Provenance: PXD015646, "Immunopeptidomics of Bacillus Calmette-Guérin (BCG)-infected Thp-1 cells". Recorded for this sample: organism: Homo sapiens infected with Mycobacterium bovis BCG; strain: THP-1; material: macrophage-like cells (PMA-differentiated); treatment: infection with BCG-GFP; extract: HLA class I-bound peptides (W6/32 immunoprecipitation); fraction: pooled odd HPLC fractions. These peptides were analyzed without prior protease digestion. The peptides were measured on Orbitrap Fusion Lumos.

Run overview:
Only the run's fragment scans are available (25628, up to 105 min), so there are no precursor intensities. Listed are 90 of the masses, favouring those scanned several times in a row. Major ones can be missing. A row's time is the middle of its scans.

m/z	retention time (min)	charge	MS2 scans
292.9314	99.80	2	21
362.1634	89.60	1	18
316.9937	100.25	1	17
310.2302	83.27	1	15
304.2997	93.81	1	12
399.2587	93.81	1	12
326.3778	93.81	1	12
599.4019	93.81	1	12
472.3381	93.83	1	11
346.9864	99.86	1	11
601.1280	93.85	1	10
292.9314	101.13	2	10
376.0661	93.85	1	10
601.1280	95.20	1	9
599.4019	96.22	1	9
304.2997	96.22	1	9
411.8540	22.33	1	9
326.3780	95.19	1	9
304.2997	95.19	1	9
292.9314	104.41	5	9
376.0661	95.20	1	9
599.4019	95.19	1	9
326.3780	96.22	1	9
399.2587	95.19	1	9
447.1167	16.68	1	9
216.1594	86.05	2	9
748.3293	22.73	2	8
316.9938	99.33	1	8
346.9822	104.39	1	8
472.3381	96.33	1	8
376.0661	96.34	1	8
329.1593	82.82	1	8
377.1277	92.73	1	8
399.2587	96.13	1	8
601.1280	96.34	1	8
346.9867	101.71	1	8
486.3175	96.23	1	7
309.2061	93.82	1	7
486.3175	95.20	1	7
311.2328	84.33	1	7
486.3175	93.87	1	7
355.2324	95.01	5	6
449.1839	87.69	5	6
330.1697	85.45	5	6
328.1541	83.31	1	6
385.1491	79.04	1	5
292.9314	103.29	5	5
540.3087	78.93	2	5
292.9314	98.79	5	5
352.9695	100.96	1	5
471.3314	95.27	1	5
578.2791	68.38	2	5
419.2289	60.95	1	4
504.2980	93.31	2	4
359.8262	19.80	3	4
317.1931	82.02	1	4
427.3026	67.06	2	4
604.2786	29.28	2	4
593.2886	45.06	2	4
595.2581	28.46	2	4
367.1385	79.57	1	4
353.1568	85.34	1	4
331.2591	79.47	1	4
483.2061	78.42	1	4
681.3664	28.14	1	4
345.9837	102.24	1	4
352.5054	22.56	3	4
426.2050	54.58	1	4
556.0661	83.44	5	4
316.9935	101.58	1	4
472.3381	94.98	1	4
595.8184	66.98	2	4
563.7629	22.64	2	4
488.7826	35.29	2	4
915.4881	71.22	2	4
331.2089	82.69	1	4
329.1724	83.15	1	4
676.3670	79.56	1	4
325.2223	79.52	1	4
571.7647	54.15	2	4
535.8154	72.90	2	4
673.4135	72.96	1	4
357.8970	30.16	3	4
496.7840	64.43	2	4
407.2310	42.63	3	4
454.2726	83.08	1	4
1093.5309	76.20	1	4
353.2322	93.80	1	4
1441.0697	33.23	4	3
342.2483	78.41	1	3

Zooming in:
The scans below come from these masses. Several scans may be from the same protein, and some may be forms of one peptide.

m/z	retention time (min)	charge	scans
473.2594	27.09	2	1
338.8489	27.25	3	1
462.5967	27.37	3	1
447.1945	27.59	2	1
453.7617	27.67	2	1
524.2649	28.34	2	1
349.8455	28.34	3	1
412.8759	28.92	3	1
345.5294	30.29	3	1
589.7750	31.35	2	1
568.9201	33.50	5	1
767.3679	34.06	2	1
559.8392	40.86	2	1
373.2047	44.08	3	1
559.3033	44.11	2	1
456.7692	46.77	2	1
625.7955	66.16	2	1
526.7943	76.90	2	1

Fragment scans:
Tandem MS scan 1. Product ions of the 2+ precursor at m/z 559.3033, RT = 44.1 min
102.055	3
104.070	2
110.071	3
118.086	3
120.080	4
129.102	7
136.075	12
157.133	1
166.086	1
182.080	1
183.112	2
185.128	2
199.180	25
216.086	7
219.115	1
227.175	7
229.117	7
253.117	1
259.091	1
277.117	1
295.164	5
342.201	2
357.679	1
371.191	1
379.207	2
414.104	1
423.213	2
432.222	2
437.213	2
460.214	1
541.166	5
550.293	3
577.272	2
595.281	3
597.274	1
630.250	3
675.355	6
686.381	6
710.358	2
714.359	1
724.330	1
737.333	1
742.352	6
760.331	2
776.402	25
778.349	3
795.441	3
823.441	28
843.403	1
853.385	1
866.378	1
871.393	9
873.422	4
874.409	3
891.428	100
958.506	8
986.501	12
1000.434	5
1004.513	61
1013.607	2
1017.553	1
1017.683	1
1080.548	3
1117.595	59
Peptide matches:
* LIDTSRHYL (confidence 0.95)
* LLDTSRHYL (confidence 0.05)
The sequence fits with Ile and with Leu.
Protein: Beta-hexosaminidase subunit beta (HEXB, P07686, Homo sapiens) (or a close relative)
Annotated peaks (top candidate): 295.164 [y2] | 432.222 [y3] | 675.355 [y5] | 776.402 [y6] | 891.428 [y7] | 1004.513 [y8] | 227.175 [b2] | 342.201 [b3] | 686.381 [b6] | 823.441 [b7] | 986.501 [b8] | 873.422 [y7-H2O] | 874.409 [y7-NH3] | 437.213 [y7-H2O²⁺] | 199.180 [a2] | 795.441 [a7] | 958.506 [a8] | 550.293 [precursor-H2O²⁺] | 1117.595 [precursor] | 229.117 [ID internal] | 460.214 [DTSR internal] | 110.071 [immonium H] | 136.075 [immonium Y]

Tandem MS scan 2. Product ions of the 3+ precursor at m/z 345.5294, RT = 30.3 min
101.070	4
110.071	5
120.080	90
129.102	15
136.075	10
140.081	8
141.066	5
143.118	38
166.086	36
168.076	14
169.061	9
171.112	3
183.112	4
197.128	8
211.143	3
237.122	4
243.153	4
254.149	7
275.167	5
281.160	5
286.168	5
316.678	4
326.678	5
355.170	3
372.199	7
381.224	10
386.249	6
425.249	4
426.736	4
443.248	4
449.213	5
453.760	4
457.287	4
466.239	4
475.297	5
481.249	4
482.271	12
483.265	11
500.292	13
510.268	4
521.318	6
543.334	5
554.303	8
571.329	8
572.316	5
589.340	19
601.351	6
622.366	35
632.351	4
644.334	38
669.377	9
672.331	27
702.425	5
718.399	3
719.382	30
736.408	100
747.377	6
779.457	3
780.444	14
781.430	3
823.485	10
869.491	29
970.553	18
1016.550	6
Peptide matches:
* QGINTRKAF (confidence 0.99)
Protein: Actin-binding protein WASF2 (WASF2, Q9Y6W5, Homo sapiens)
Annotated peaks: 166.086 [y1] | 237.122 [y2] | 183.112 [y3²⁺] | 521.318 [y4] | 622.366 [y5] | 736.408 [y6] | 425.249 [y7²⁺] | 453.760 [y8²⁺] | 869.491 [b8] | 718.399 [y6-H2O] | 719.382 [y6-NH3] | 168.076 [b2-H2O] | 169.061 [b2-NH3] | 281.160 [b3-H2O] | 326.678 [b6-H2O²⁺] | 780.444 [b7-H2O] | 781.430 [b7-NH3] | 426.736 [b8-NH3²⁺] | 101.070 [a1] | 143.118 [GI-CO internal] | 171.112 [GI internal] | 372.199 [NTR internal] | 386.249 [TRK internal] | 457.287 [TRKA internal] | 500.292 [NTRK internal] | 120.080 [immonium F]

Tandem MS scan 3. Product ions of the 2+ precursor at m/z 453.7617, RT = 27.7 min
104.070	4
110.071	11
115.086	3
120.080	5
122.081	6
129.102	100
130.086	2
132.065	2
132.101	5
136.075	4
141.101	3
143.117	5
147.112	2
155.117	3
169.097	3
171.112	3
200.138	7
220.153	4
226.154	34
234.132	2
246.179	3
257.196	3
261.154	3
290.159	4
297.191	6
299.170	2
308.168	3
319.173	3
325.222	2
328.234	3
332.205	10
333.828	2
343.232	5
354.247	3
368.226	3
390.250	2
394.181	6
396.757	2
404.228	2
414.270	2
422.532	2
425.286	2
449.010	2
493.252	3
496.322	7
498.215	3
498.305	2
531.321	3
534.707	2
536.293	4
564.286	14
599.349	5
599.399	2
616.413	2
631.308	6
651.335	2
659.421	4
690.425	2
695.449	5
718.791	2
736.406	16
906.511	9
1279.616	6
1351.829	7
Peptide matches:
* GLHGQAPKV (confidence 0.99)
Protein: General transcription factor II-I repeat domain-containing protein 1 (GTF2IRD1, Q9UHL9, Homo sapiens)
Annotated peaks: 246.179 [y2] | 343.232 [y3] | 414.270 [y4] | 599.349 [y6] | 736.406 [y7] | 171.112 [b2] | 308.168 [b3] | 493.252 [b5] | 564.286 [b6] | 325.222 [y3-H2O] | 290.159 [b3-H2O] | 143.117 [a2] | 536.293 [a6] | 906.511 [precursor] | 110.071 [immonium H]

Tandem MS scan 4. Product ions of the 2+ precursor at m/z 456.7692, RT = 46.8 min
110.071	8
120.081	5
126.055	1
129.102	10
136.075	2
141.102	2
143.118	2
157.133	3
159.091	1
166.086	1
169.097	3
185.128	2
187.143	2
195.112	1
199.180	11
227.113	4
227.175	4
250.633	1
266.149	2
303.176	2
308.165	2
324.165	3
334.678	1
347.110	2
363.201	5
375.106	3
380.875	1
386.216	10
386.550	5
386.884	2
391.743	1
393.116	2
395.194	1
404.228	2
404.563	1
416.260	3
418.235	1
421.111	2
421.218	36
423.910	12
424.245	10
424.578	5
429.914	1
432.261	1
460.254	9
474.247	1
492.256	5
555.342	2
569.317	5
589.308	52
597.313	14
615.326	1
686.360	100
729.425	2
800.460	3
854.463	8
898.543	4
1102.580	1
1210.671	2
Peptide matches:
* LLPPAPPHA (confidence 0.99)
Protein: Transcription factor RelB (RELB, Q01201, Homo sapiens)
Annotated peaks: 227.113 [y2] | 324.165 [y3] | 421.218 [y4] | 492.256 [y5] | 589.308 [y6] | 686.360 [y7] | 227.175 [b2] | 199.180 [a2] | 141.102 [PA-CO internal] | 169.097 [PA internal] | 195.112 [PP internal] | 266.149 [PPA internal] | 363.201 [PPAP internal] | 460.254 [PPAPP internal] | 597.313 [PPAPPH internal] | 110.071 [immonium H]

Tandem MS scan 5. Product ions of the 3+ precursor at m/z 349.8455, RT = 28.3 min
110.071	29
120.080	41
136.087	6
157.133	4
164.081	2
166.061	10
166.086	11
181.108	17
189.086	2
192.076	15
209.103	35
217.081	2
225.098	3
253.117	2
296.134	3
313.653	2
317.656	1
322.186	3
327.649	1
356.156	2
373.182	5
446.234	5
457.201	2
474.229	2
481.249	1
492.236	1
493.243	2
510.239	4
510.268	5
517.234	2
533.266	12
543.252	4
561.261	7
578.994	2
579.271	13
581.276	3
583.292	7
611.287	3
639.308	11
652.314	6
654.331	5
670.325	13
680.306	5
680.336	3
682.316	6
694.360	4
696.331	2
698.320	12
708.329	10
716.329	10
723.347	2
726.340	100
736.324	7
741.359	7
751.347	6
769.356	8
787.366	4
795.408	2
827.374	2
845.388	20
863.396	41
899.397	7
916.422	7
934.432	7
Peptide matches:
* LAHSERTSF (confidence 0.99)
Protein: NAD(P)H dehydrogenase [quinone] 1 (NQO1, P15559, Homo sapiens)
Annotated peaks: 166.086 [y1] | 253.117 [y2] | 510.268 [y4] | 639.308 [y5] | 726.340 [y6] | 863.396 [y7] | 934.432 [y8] | 322.186 [b3] | 694.360 [b6] | 795.408 [b7] | 493.243 [y4-NH3] | 708.329 [y6-H2O] | 845.388 [y7-H2O] | 916.422 [y8-H2O] | 157.133 [a2] | 181.108 [AH-CO internal] | 189.086 [TS internal] | 209.103 [AH internal] | 217.081 [SE internal] | 225.098 [HS internal] | 296.134 [AHS internal] | 373.182 [SER internal] | 474.229 [SERT internal] | 510.239 [HSER internal] | 110.071 [immonium H] | 120.080 [immonium F]

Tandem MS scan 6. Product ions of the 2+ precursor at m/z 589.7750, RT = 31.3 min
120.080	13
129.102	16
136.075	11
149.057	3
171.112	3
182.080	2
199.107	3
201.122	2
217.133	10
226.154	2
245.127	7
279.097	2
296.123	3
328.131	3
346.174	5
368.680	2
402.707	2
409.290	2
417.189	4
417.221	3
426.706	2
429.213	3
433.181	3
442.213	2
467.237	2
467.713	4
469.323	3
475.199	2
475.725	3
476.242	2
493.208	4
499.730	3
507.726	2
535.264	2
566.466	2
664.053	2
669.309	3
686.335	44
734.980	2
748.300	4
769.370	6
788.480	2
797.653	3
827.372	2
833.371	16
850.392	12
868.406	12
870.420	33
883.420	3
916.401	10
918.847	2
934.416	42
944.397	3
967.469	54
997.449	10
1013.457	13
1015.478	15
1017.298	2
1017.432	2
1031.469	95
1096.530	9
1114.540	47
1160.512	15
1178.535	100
Peptide matches:
* FPTM[+15.9949]PRHNY (confidence 0.99)
Protein: Acyl-CoA (8-3)-desaturase (FADS1, O60427, Homo sapiens) (or a close relative)
Annotated peaks: 182.080 [y1] | 296.123 [y2] | 433.181 [y3] | 686.335 [y5] | 833.371 [y6] | 417.189 [y6²⁺] | 934.416 [y7] | 467.713 [y7²⁺] | 1031.469 [y8] | 245.127 [b2] | 346.174 [b3] | 493.208 [b4] | 883.420 [b7] | 442.213 [b7²⁺] | 279.097 [y2-NH3] | 669.309 [y5-NH3] | 769.370 [y6-CH4SO] | 870.420 [y7-CH4SO] | 916.401 [y7-H2O] | 967.469 [y8-CH4SO] | 1013.457 [y8-H2O] | 507.726 [y8-NH3²⁺] | 429.213 [b4-CH4SO] | 475.199 [b4-H2O] | 217.133 [a2] | 1178.535 [precursor] | 171.112 [PT-CO internal] | 199.107 [PT internal] | 120.080 [immonium F] | 136.075 [immonium Y]

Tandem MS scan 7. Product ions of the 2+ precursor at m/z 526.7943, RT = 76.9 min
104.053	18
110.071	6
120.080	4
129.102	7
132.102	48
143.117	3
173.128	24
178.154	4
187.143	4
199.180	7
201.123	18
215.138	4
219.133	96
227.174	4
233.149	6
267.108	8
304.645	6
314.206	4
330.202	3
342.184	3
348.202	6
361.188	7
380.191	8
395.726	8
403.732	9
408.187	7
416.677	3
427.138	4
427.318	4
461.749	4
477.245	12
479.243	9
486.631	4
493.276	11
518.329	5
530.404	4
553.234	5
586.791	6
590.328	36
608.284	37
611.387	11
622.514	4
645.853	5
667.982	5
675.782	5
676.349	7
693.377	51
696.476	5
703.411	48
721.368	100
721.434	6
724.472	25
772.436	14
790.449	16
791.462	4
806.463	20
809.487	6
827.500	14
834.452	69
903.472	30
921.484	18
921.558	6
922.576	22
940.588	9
Peptide matches:
* MPIHELLSL (confidence 0.99)
Protein: Mesoderm induction early response protein 1 (MIER1, Q8N108, Homo sapiens)
Annotated peaks: 132.102 [y1] | 219.133 [y2] | 342.184 [b3] | 479.243 [b4] | 608.284 [b5] | 304.645 [b5²⁺] | 721.368 [b6] | 361.188 [b6²⁺] | 834.452 [b7] | 921.484 [b8] | 201.123 [y2-H2O] | 314.206 [y3-H2O] | 903.472 [b8-H2O] | 693.377 [a6] | 199.180 [LL-CO internal] | 227.174 [LL internal] | 267.108 [HE internal] | 348.202 [PIH internal] | 380.191 [IHE internal] | 477.245 [PIHE internal] | 493.276 [IHEL internal] | 590.328 [PIHEL internal] | 703.411 [PIHELL internal] | 104.053 [immonium M] | 110.071 [immonium H]

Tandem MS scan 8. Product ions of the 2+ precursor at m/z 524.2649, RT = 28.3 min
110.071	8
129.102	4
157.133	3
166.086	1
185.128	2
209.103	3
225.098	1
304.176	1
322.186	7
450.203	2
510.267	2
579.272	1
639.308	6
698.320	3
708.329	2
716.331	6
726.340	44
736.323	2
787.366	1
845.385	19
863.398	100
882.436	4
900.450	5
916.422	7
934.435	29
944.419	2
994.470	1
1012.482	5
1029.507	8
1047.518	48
The same neutral mass as scan 5, in a different charge state and at about the same time. The peaks in common include scan 5's b3, y1, y4, y5, y6, y7 and y8.
Peptide matches:
* LAHSERTSF (confidence 0.99)
Protein: NAD(P)H dehydrogenase [quinone] 1 (NQO1, P15559, Homo sapiens)
Annotated peaks: 166.086 [y1] | 510.267 [y4] | 639.308 [y5] | 726.340 [y6] | 863.398 [y7] | 934.435 [y8] | 185.128 [b2] | 322.186 [b3] | 882.436 [b8] | 708.329 [y6-H2O] | 845.385 [y7-H2O] | 916.422 [y8-H2O] | 304.176 [b3-H2O] | 157.133 [a2] | 1047.518 [precursor] | 209.103 [AH internal] | 225.098 [HS internal] | 110.071 [immonium H]

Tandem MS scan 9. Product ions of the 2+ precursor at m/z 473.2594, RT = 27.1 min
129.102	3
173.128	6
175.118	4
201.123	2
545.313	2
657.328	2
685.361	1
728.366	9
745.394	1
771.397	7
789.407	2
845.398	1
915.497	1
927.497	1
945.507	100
Peptide matches:
* SLAERVDR (confidence 0.90)
Protein: Actin-binding protein WASF2 (WASF2, Q9Y6W5, Homo sapiens)
Annotated peaks: 175.118 [y1] | 545.313 [y4] | 745.394 [y6] | 201.123 [b2] | 771.397 [b7] | 657.328 [y5-NH3] | 728.366 [y6-NH3] | 173.128 [a2] | 945.507 [precursor]

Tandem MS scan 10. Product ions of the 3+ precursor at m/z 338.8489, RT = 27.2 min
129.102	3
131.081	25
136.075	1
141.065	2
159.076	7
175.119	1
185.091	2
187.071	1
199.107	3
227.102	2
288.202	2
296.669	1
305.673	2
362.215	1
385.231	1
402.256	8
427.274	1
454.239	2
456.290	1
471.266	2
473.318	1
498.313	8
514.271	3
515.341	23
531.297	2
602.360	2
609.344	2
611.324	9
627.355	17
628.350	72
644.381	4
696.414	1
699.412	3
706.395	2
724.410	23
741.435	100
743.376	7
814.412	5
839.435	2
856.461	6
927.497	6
Peptide matches:
* SADPEARRL (confidence 0.99)
Protein: Zinc finger protein 592 (ZNF592, Q92610, Homo sapiens)
Annotated peaks: 288.202 [y2] | 515.341 [y4] | 644.381 [y5] | 741.435 [y6] | 856.461 [y7] | 927.497 [y8] | 159.076 [b2] | 427.274 [y3-NH3] | 498.313 [y4-NH3] | 627.355 [y5-NH3] | 724.410 [y6-NH3] | 362.215 [y6-H2O²⁺] | 839.435 [y7-NH3] | 141.065 [b2-H2O] | 131.081 [a2] | 187.071 [AD internal] | 199.107 [PE-CO internal] | 227.102 [PE internal] | 454.239 [PEAR internal]

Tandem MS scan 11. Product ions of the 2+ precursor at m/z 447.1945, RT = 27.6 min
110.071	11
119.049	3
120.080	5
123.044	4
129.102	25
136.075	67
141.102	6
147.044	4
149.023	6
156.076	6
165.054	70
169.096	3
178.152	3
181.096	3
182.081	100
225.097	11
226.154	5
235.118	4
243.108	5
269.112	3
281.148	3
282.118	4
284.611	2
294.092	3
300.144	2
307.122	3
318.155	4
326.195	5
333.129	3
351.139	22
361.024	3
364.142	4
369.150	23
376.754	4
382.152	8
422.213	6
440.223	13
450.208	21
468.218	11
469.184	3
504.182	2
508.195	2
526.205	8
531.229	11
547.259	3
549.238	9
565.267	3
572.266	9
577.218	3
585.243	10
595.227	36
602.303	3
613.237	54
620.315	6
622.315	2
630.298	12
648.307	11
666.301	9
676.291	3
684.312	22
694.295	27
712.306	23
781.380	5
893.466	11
Peptide matches:
* M[+15.9949]PHSGSVY (confidence 0.99)
Protein: Nuclear receptor subfamily 4 group A member 2 (NR4A2, P43354, Homo sapiens)
Annotated peaks: 182.081 [y1] | 281.148 [y2] | 382.152 [b3] | 469.184 [b4] | 526.205 [b5] | 613.237 [b6] | 307.122 [b6²⁺] | 712.306 [b7] | 181.096 [b2-CH4SO] | 318.155 [b3-CH4SO] | 364.142 [b3-H2O] | 508.195 [b5-H2O] | 549.238 [b6-CH4SO] | 595.227 [b6-H2O] | 648.307 [b7-CH4SO] | 694.295 [b7-H2O] | 585.243 [a6] | 684.312 [a7] | 225.097 [HS internal] | 235.118 [PH internal] | 282.118 [HSG internal] | 369.150 [HSGS internal] | 565.267 [PHSGSV internal] | 110.071 [immonium H] | 136.075 [immonium Y]

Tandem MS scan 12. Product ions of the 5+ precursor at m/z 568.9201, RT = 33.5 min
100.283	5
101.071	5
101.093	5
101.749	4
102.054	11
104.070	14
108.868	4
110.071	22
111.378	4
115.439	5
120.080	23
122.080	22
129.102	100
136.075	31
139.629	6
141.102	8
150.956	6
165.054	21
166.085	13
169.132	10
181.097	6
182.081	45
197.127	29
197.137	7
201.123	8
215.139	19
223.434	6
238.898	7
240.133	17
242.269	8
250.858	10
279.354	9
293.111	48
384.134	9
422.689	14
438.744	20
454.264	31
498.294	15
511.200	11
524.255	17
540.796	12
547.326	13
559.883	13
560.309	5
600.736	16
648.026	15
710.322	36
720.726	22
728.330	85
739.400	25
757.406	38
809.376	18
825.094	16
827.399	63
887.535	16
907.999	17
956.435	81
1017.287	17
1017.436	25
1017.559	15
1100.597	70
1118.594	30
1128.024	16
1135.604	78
Peptide matches: not identified

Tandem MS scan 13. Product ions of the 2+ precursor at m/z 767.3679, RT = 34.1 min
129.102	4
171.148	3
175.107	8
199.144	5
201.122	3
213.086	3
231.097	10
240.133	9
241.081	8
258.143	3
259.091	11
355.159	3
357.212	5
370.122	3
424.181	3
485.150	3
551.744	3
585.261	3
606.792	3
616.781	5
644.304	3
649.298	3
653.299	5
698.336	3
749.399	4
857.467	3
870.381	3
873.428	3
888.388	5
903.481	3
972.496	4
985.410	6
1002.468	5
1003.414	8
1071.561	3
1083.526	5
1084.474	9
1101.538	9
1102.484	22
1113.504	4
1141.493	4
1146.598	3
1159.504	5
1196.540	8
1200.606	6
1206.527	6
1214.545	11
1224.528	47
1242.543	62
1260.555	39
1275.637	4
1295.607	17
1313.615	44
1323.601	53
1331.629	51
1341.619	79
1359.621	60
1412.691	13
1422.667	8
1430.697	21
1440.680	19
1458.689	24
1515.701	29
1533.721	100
Peptide matches:
* EEEDKKEDVGTVVG (confidence 0.99)
Protein: Endoplasmic reticulum chaperone BiP (HSPA5, P11021, Homo sapiens)
Annotated peaks: 175.107 [y2] | 903.481 [y9] | 1146.598 [y11] | 1275.637 [y12] | 259.091 [b2] | 888.388 [b7] | 1003.414 [b8] | 1102.484 [b9] | 551.744 [b9²⁺] | 1159.504 [b10] | 1260.555 [b11] | 1359.621 [b12] | 1458.689 [b13] | 357.212 [y4-H2O] | 241.081 [b2-H2O] | 370.122 [b3-H2O] | 485.150 [b4-H2O] | 870.381 [b7-H2O] | 985.410 [b8-H2O] | 1084.474 [b9-H2O] | 1141.493 [b10-H2O] | 1242.543 [b11-H2O] | 1341.619 [b12-H2O] | 1440.680 [b13-H2O] | 231.097 [a2] | 1331.629 [a12] | 1430.697 [a13] | 1533.721 [precursor] | 171.148 [VV-CO internal] | 199.144 [VV internal] | 201.122 [TV internal] | 240.133 [KE-H2O internal] | 258.143 [KE internal]

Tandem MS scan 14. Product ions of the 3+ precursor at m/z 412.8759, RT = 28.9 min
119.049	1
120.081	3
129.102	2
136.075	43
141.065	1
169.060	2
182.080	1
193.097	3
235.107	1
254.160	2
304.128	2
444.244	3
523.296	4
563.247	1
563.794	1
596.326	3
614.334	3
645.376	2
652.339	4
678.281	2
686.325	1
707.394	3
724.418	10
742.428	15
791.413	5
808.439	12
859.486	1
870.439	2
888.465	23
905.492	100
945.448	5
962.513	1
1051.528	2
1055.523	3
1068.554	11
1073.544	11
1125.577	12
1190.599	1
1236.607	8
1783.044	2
Peptide matches:
* [-17.0265]-QGYPREGRKY (confidence 0.99)
Protein: 5'-3' exoribonuclease 2 (XRN2, Q9H0D6, Homo sapiens)
Annotated peaks: 182.080 [y1] | 523.296 [y4] | 652.339 [y5] | 808.439 [y6] | 905.492 [y7] | 1068.554 [y8] | 1125.577 [y9] | 169.060 [b2] | 791.413 [y6-NH3] | 888.465 [y7-NH3] | 444.244 [y7-H2O²⁺] | 1051.528 [y8-NH3] | 141.065 [a2] | 304.128 [a3] | 1236.607 [precursor] | 254.160 [PR internal] | 596.326 [PREGR internal] | 724.418 [PREGRK internal] | 136.075 [immonium Y]

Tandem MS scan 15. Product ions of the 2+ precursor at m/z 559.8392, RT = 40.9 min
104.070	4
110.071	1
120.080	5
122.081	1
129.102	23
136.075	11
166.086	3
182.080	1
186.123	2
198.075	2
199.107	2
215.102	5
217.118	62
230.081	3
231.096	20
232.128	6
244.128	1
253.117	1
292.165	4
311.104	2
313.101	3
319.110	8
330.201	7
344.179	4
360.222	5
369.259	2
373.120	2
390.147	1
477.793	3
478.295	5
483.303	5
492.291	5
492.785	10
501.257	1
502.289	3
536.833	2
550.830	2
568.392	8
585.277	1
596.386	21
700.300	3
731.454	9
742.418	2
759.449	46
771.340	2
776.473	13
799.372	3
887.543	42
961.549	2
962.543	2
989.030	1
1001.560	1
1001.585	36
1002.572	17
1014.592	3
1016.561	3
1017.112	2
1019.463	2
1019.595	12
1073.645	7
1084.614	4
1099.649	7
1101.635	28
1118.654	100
Peptide matches:
* RLVNIYKNV (confidence 0.99)
Protein: 5'-3' exoribonuclease 2 (XRN2, Q9H0D6, Homo sapiens)
Annotated peaks: 232.128 [y2] | 360.222 [y3] | 369.259 [b3] | 483.303 [b4] | 596.386 [b5] | 759.449 [b6] | 887.543 [b7] | 1001.585 [b8] | 215.102 [y2-NH3] | 742.418 [b6-NH3] | 492.291 [b8-H2O²⁺] | 492.785 [b8-NH3²⁺] | 568.392 [a5] | 731.454 [a6] | 550.830 [precursor-H2O²⁺] | 136.075 [immonium Y]

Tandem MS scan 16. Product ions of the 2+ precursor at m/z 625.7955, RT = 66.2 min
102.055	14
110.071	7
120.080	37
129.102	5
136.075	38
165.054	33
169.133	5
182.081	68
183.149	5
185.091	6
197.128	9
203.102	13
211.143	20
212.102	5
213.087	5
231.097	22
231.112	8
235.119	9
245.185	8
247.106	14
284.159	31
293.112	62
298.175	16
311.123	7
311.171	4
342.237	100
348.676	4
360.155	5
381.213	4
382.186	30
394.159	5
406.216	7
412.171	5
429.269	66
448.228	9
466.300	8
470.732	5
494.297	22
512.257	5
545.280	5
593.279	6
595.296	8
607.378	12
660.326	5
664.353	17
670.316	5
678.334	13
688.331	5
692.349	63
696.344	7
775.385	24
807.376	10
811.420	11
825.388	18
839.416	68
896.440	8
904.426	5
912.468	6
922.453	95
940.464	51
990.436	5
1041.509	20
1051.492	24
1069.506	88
Peptide matches:
* FPHPNVFTEY (confidence 0.99)
Protein: Epoxide hydrolase 4 (EPHX4, Q8IUS5, Homo sapiens)
Annotated peaks: 182.081 [y1] | 311.123 [y2] | 412.171 [y3] | 382.186 [b3] | 593.279 [b5] | 692.349 [b6] | 839.416 [b7] | 940.464 [b8] | 470.732 [b8²⁺] | 1069.506 [b9] | 293.112 [y2-H2O] | 394.159 [y3-H2O] | 922.453 [b8-H2O] | 1051.492 [b9-H2O] | 664.353 [a6] | 811.420 [a7] | 912.468 [a8] | 1041.509 [a9] | 203.102 [TE-CO internal] | 212.102 [PN internal] | 213.087 [TE-H2O internal] | 231.097 [TE internal] | 235.119 [PH internal] | 311.171 [PNV internal] | 448.228 [HPNV internal] | 545.280 [PHPNV internal] | 688.331 [PNVFTE internal] | 102.055 [immonium E] | 110.071 [immonium H] | 120.080 [immonium F] | 136.075 [immonium Y]

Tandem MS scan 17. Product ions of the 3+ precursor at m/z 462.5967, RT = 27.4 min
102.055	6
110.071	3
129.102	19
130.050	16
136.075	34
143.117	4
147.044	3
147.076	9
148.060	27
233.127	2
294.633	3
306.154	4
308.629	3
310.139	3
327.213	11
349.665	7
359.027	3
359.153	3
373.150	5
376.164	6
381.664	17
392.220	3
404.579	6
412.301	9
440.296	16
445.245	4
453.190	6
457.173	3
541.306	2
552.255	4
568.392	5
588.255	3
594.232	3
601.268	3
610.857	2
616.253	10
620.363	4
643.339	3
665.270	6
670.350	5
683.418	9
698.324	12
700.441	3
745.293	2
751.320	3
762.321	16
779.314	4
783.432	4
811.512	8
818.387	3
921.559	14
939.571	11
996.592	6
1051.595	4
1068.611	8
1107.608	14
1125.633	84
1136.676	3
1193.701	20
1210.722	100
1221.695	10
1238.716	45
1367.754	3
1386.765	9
Peptide matches:
* RVAIKDKQEGIE (confidence 0.99)
Protein: DNA-directed RNA polymerase II subunit RPB11-a (POLR2J, P52435, Homo sapiens)
Annotated peaks: 148.060 [y1] | 818.387 [y7] | 327.213 [b3] | 440.296 [b4] | 568.392 [b5] | 683.418 [b6] | 811.512 [b7] | 939.571 [b8] | 1068.611 [b9] | 1125.633 [b10] | 1238.716 [b11] | 130.050 [y1-H2O] | 921.559 [b8-H2O] | 1051.595 [b9-NH3] | 1221.695 [b11-NH3] | 610.857 [b11-H2O²⁺] | 412.301 [a4] | 1210.722 [a11] | 102.055 [immonium E]

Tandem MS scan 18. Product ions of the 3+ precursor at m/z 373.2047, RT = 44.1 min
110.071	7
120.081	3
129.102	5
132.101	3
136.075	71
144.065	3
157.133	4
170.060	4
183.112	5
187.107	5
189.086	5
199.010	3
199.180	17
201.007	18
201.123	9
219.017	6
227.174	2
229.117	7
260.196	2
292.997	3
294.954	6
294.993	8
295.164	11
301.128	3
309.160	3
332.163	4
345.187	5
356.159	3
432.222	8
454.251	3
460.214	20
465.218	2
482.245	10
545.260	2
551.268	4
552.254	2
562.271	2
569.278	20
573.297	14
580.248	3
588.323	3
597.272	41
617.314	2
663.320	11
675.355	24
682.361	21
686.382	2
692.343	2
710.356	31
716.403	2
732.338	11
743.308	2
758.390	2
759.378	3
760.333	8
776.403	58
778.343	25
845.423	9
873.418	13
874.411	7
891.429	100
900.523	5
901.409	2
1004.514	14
Same neutral mass as scan 1, at another charge and at about the same time. Shared peaks include scan 1's b2, b6, y2, y3, y5, y6, y7 and y8.
Peptide matches:
* LIDTSRHYL (confidence 0.95)
* LLDTSRHYL (confidence 0.05)
The sequence fits with Ile and with Leu.
Protein: Beta-hexosaminidase subunit beta (HEXB, P07686, Homo sapiens) (or a close relative)
Annotated peaks (top candidate): 132.101 [y1] | 295.164 [y2] | 432.222 [y3] | 588.323 [y4] | 675.355 [y5] | 776.403 [y6] | 891.429 [y7] | 1004.514 [y8] | 227.174 [b2] | 686.382 [b6] | 758.390 [y6-H2O] | 759.378 [y6-NH3] | 873.418 [y7-H2O] | 874.411 [y7-NH3] | 199.180 [a2] | 189.086 [TS internal] | 201.123 [ID-CO internal] | 229.117 [ID internal] | 301.128 [HY internal] | 345.187 [TSR internal] | 460.214 [DTSR internal] | 482.245 [TSRH internal] | 110.071 [immonium H] | 136.075 [immonium Y]

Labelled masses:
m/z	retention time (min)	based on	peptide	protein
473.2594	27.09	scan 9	SLAERVDR	WASF2
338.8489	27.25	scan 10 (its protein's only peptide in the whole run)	SADPEARRL	ZNF592 (rests on one peptide)
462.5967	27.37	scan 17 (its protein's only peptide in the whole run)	RVAIKDKQEGIE	POLR2J (rests on one peptide)
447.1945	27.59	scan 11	M[+15.9949]PHSGSVY	NR4A2
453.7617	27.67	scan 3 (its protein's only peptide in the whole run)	GLHGQAPKV	GTF2IRD1 (rests on one peptide)
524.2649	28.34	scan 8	LAHSERTSF	NQO1
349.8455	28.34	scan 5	LAHSERTSF	NQO1
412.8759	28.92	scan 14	[-17.0265]-QGYPREGRKY	XRN2
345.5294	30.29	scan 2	QGINTRKAF	WASF2
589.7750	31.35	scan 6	FPTM[+15.9949]PRHNY	FADS1 (or a close relative)
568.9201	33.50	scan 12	unknown	-
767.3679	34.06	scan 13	EEEDKKEDVGTVVG	HSPA5
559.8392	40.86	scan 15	RLVNIYKNV	XRN2
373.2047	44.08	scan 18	LIDTSRHYL	HEXB (or a close relative)
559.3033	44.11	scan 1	LIDTSRHYL	HEXB (or a close relative)
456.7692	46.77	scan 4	LLPPAPPHA	RELB
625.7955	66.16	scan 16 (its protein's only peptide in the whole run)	FPHPNVFTEY	EPHX4 (rests on one peptide)
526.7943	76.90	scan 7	MPIHELLSL	MIER1

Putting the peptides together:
- Scans 2 and 9: 2 peptides of Actin-binding protein WASF2 (WASF2, Q9Y6W5, Homo sapiens). These scans cover residues 67-74 and 92-100 of its 498 residues.
- Scans 14 and 15: 2 peptides of 5'-3' exoribonuclease 2 (XRN2, Q9H0D6, Homo sapiens). These scans cover residues 362-370 and 929-938 of its 950 residues.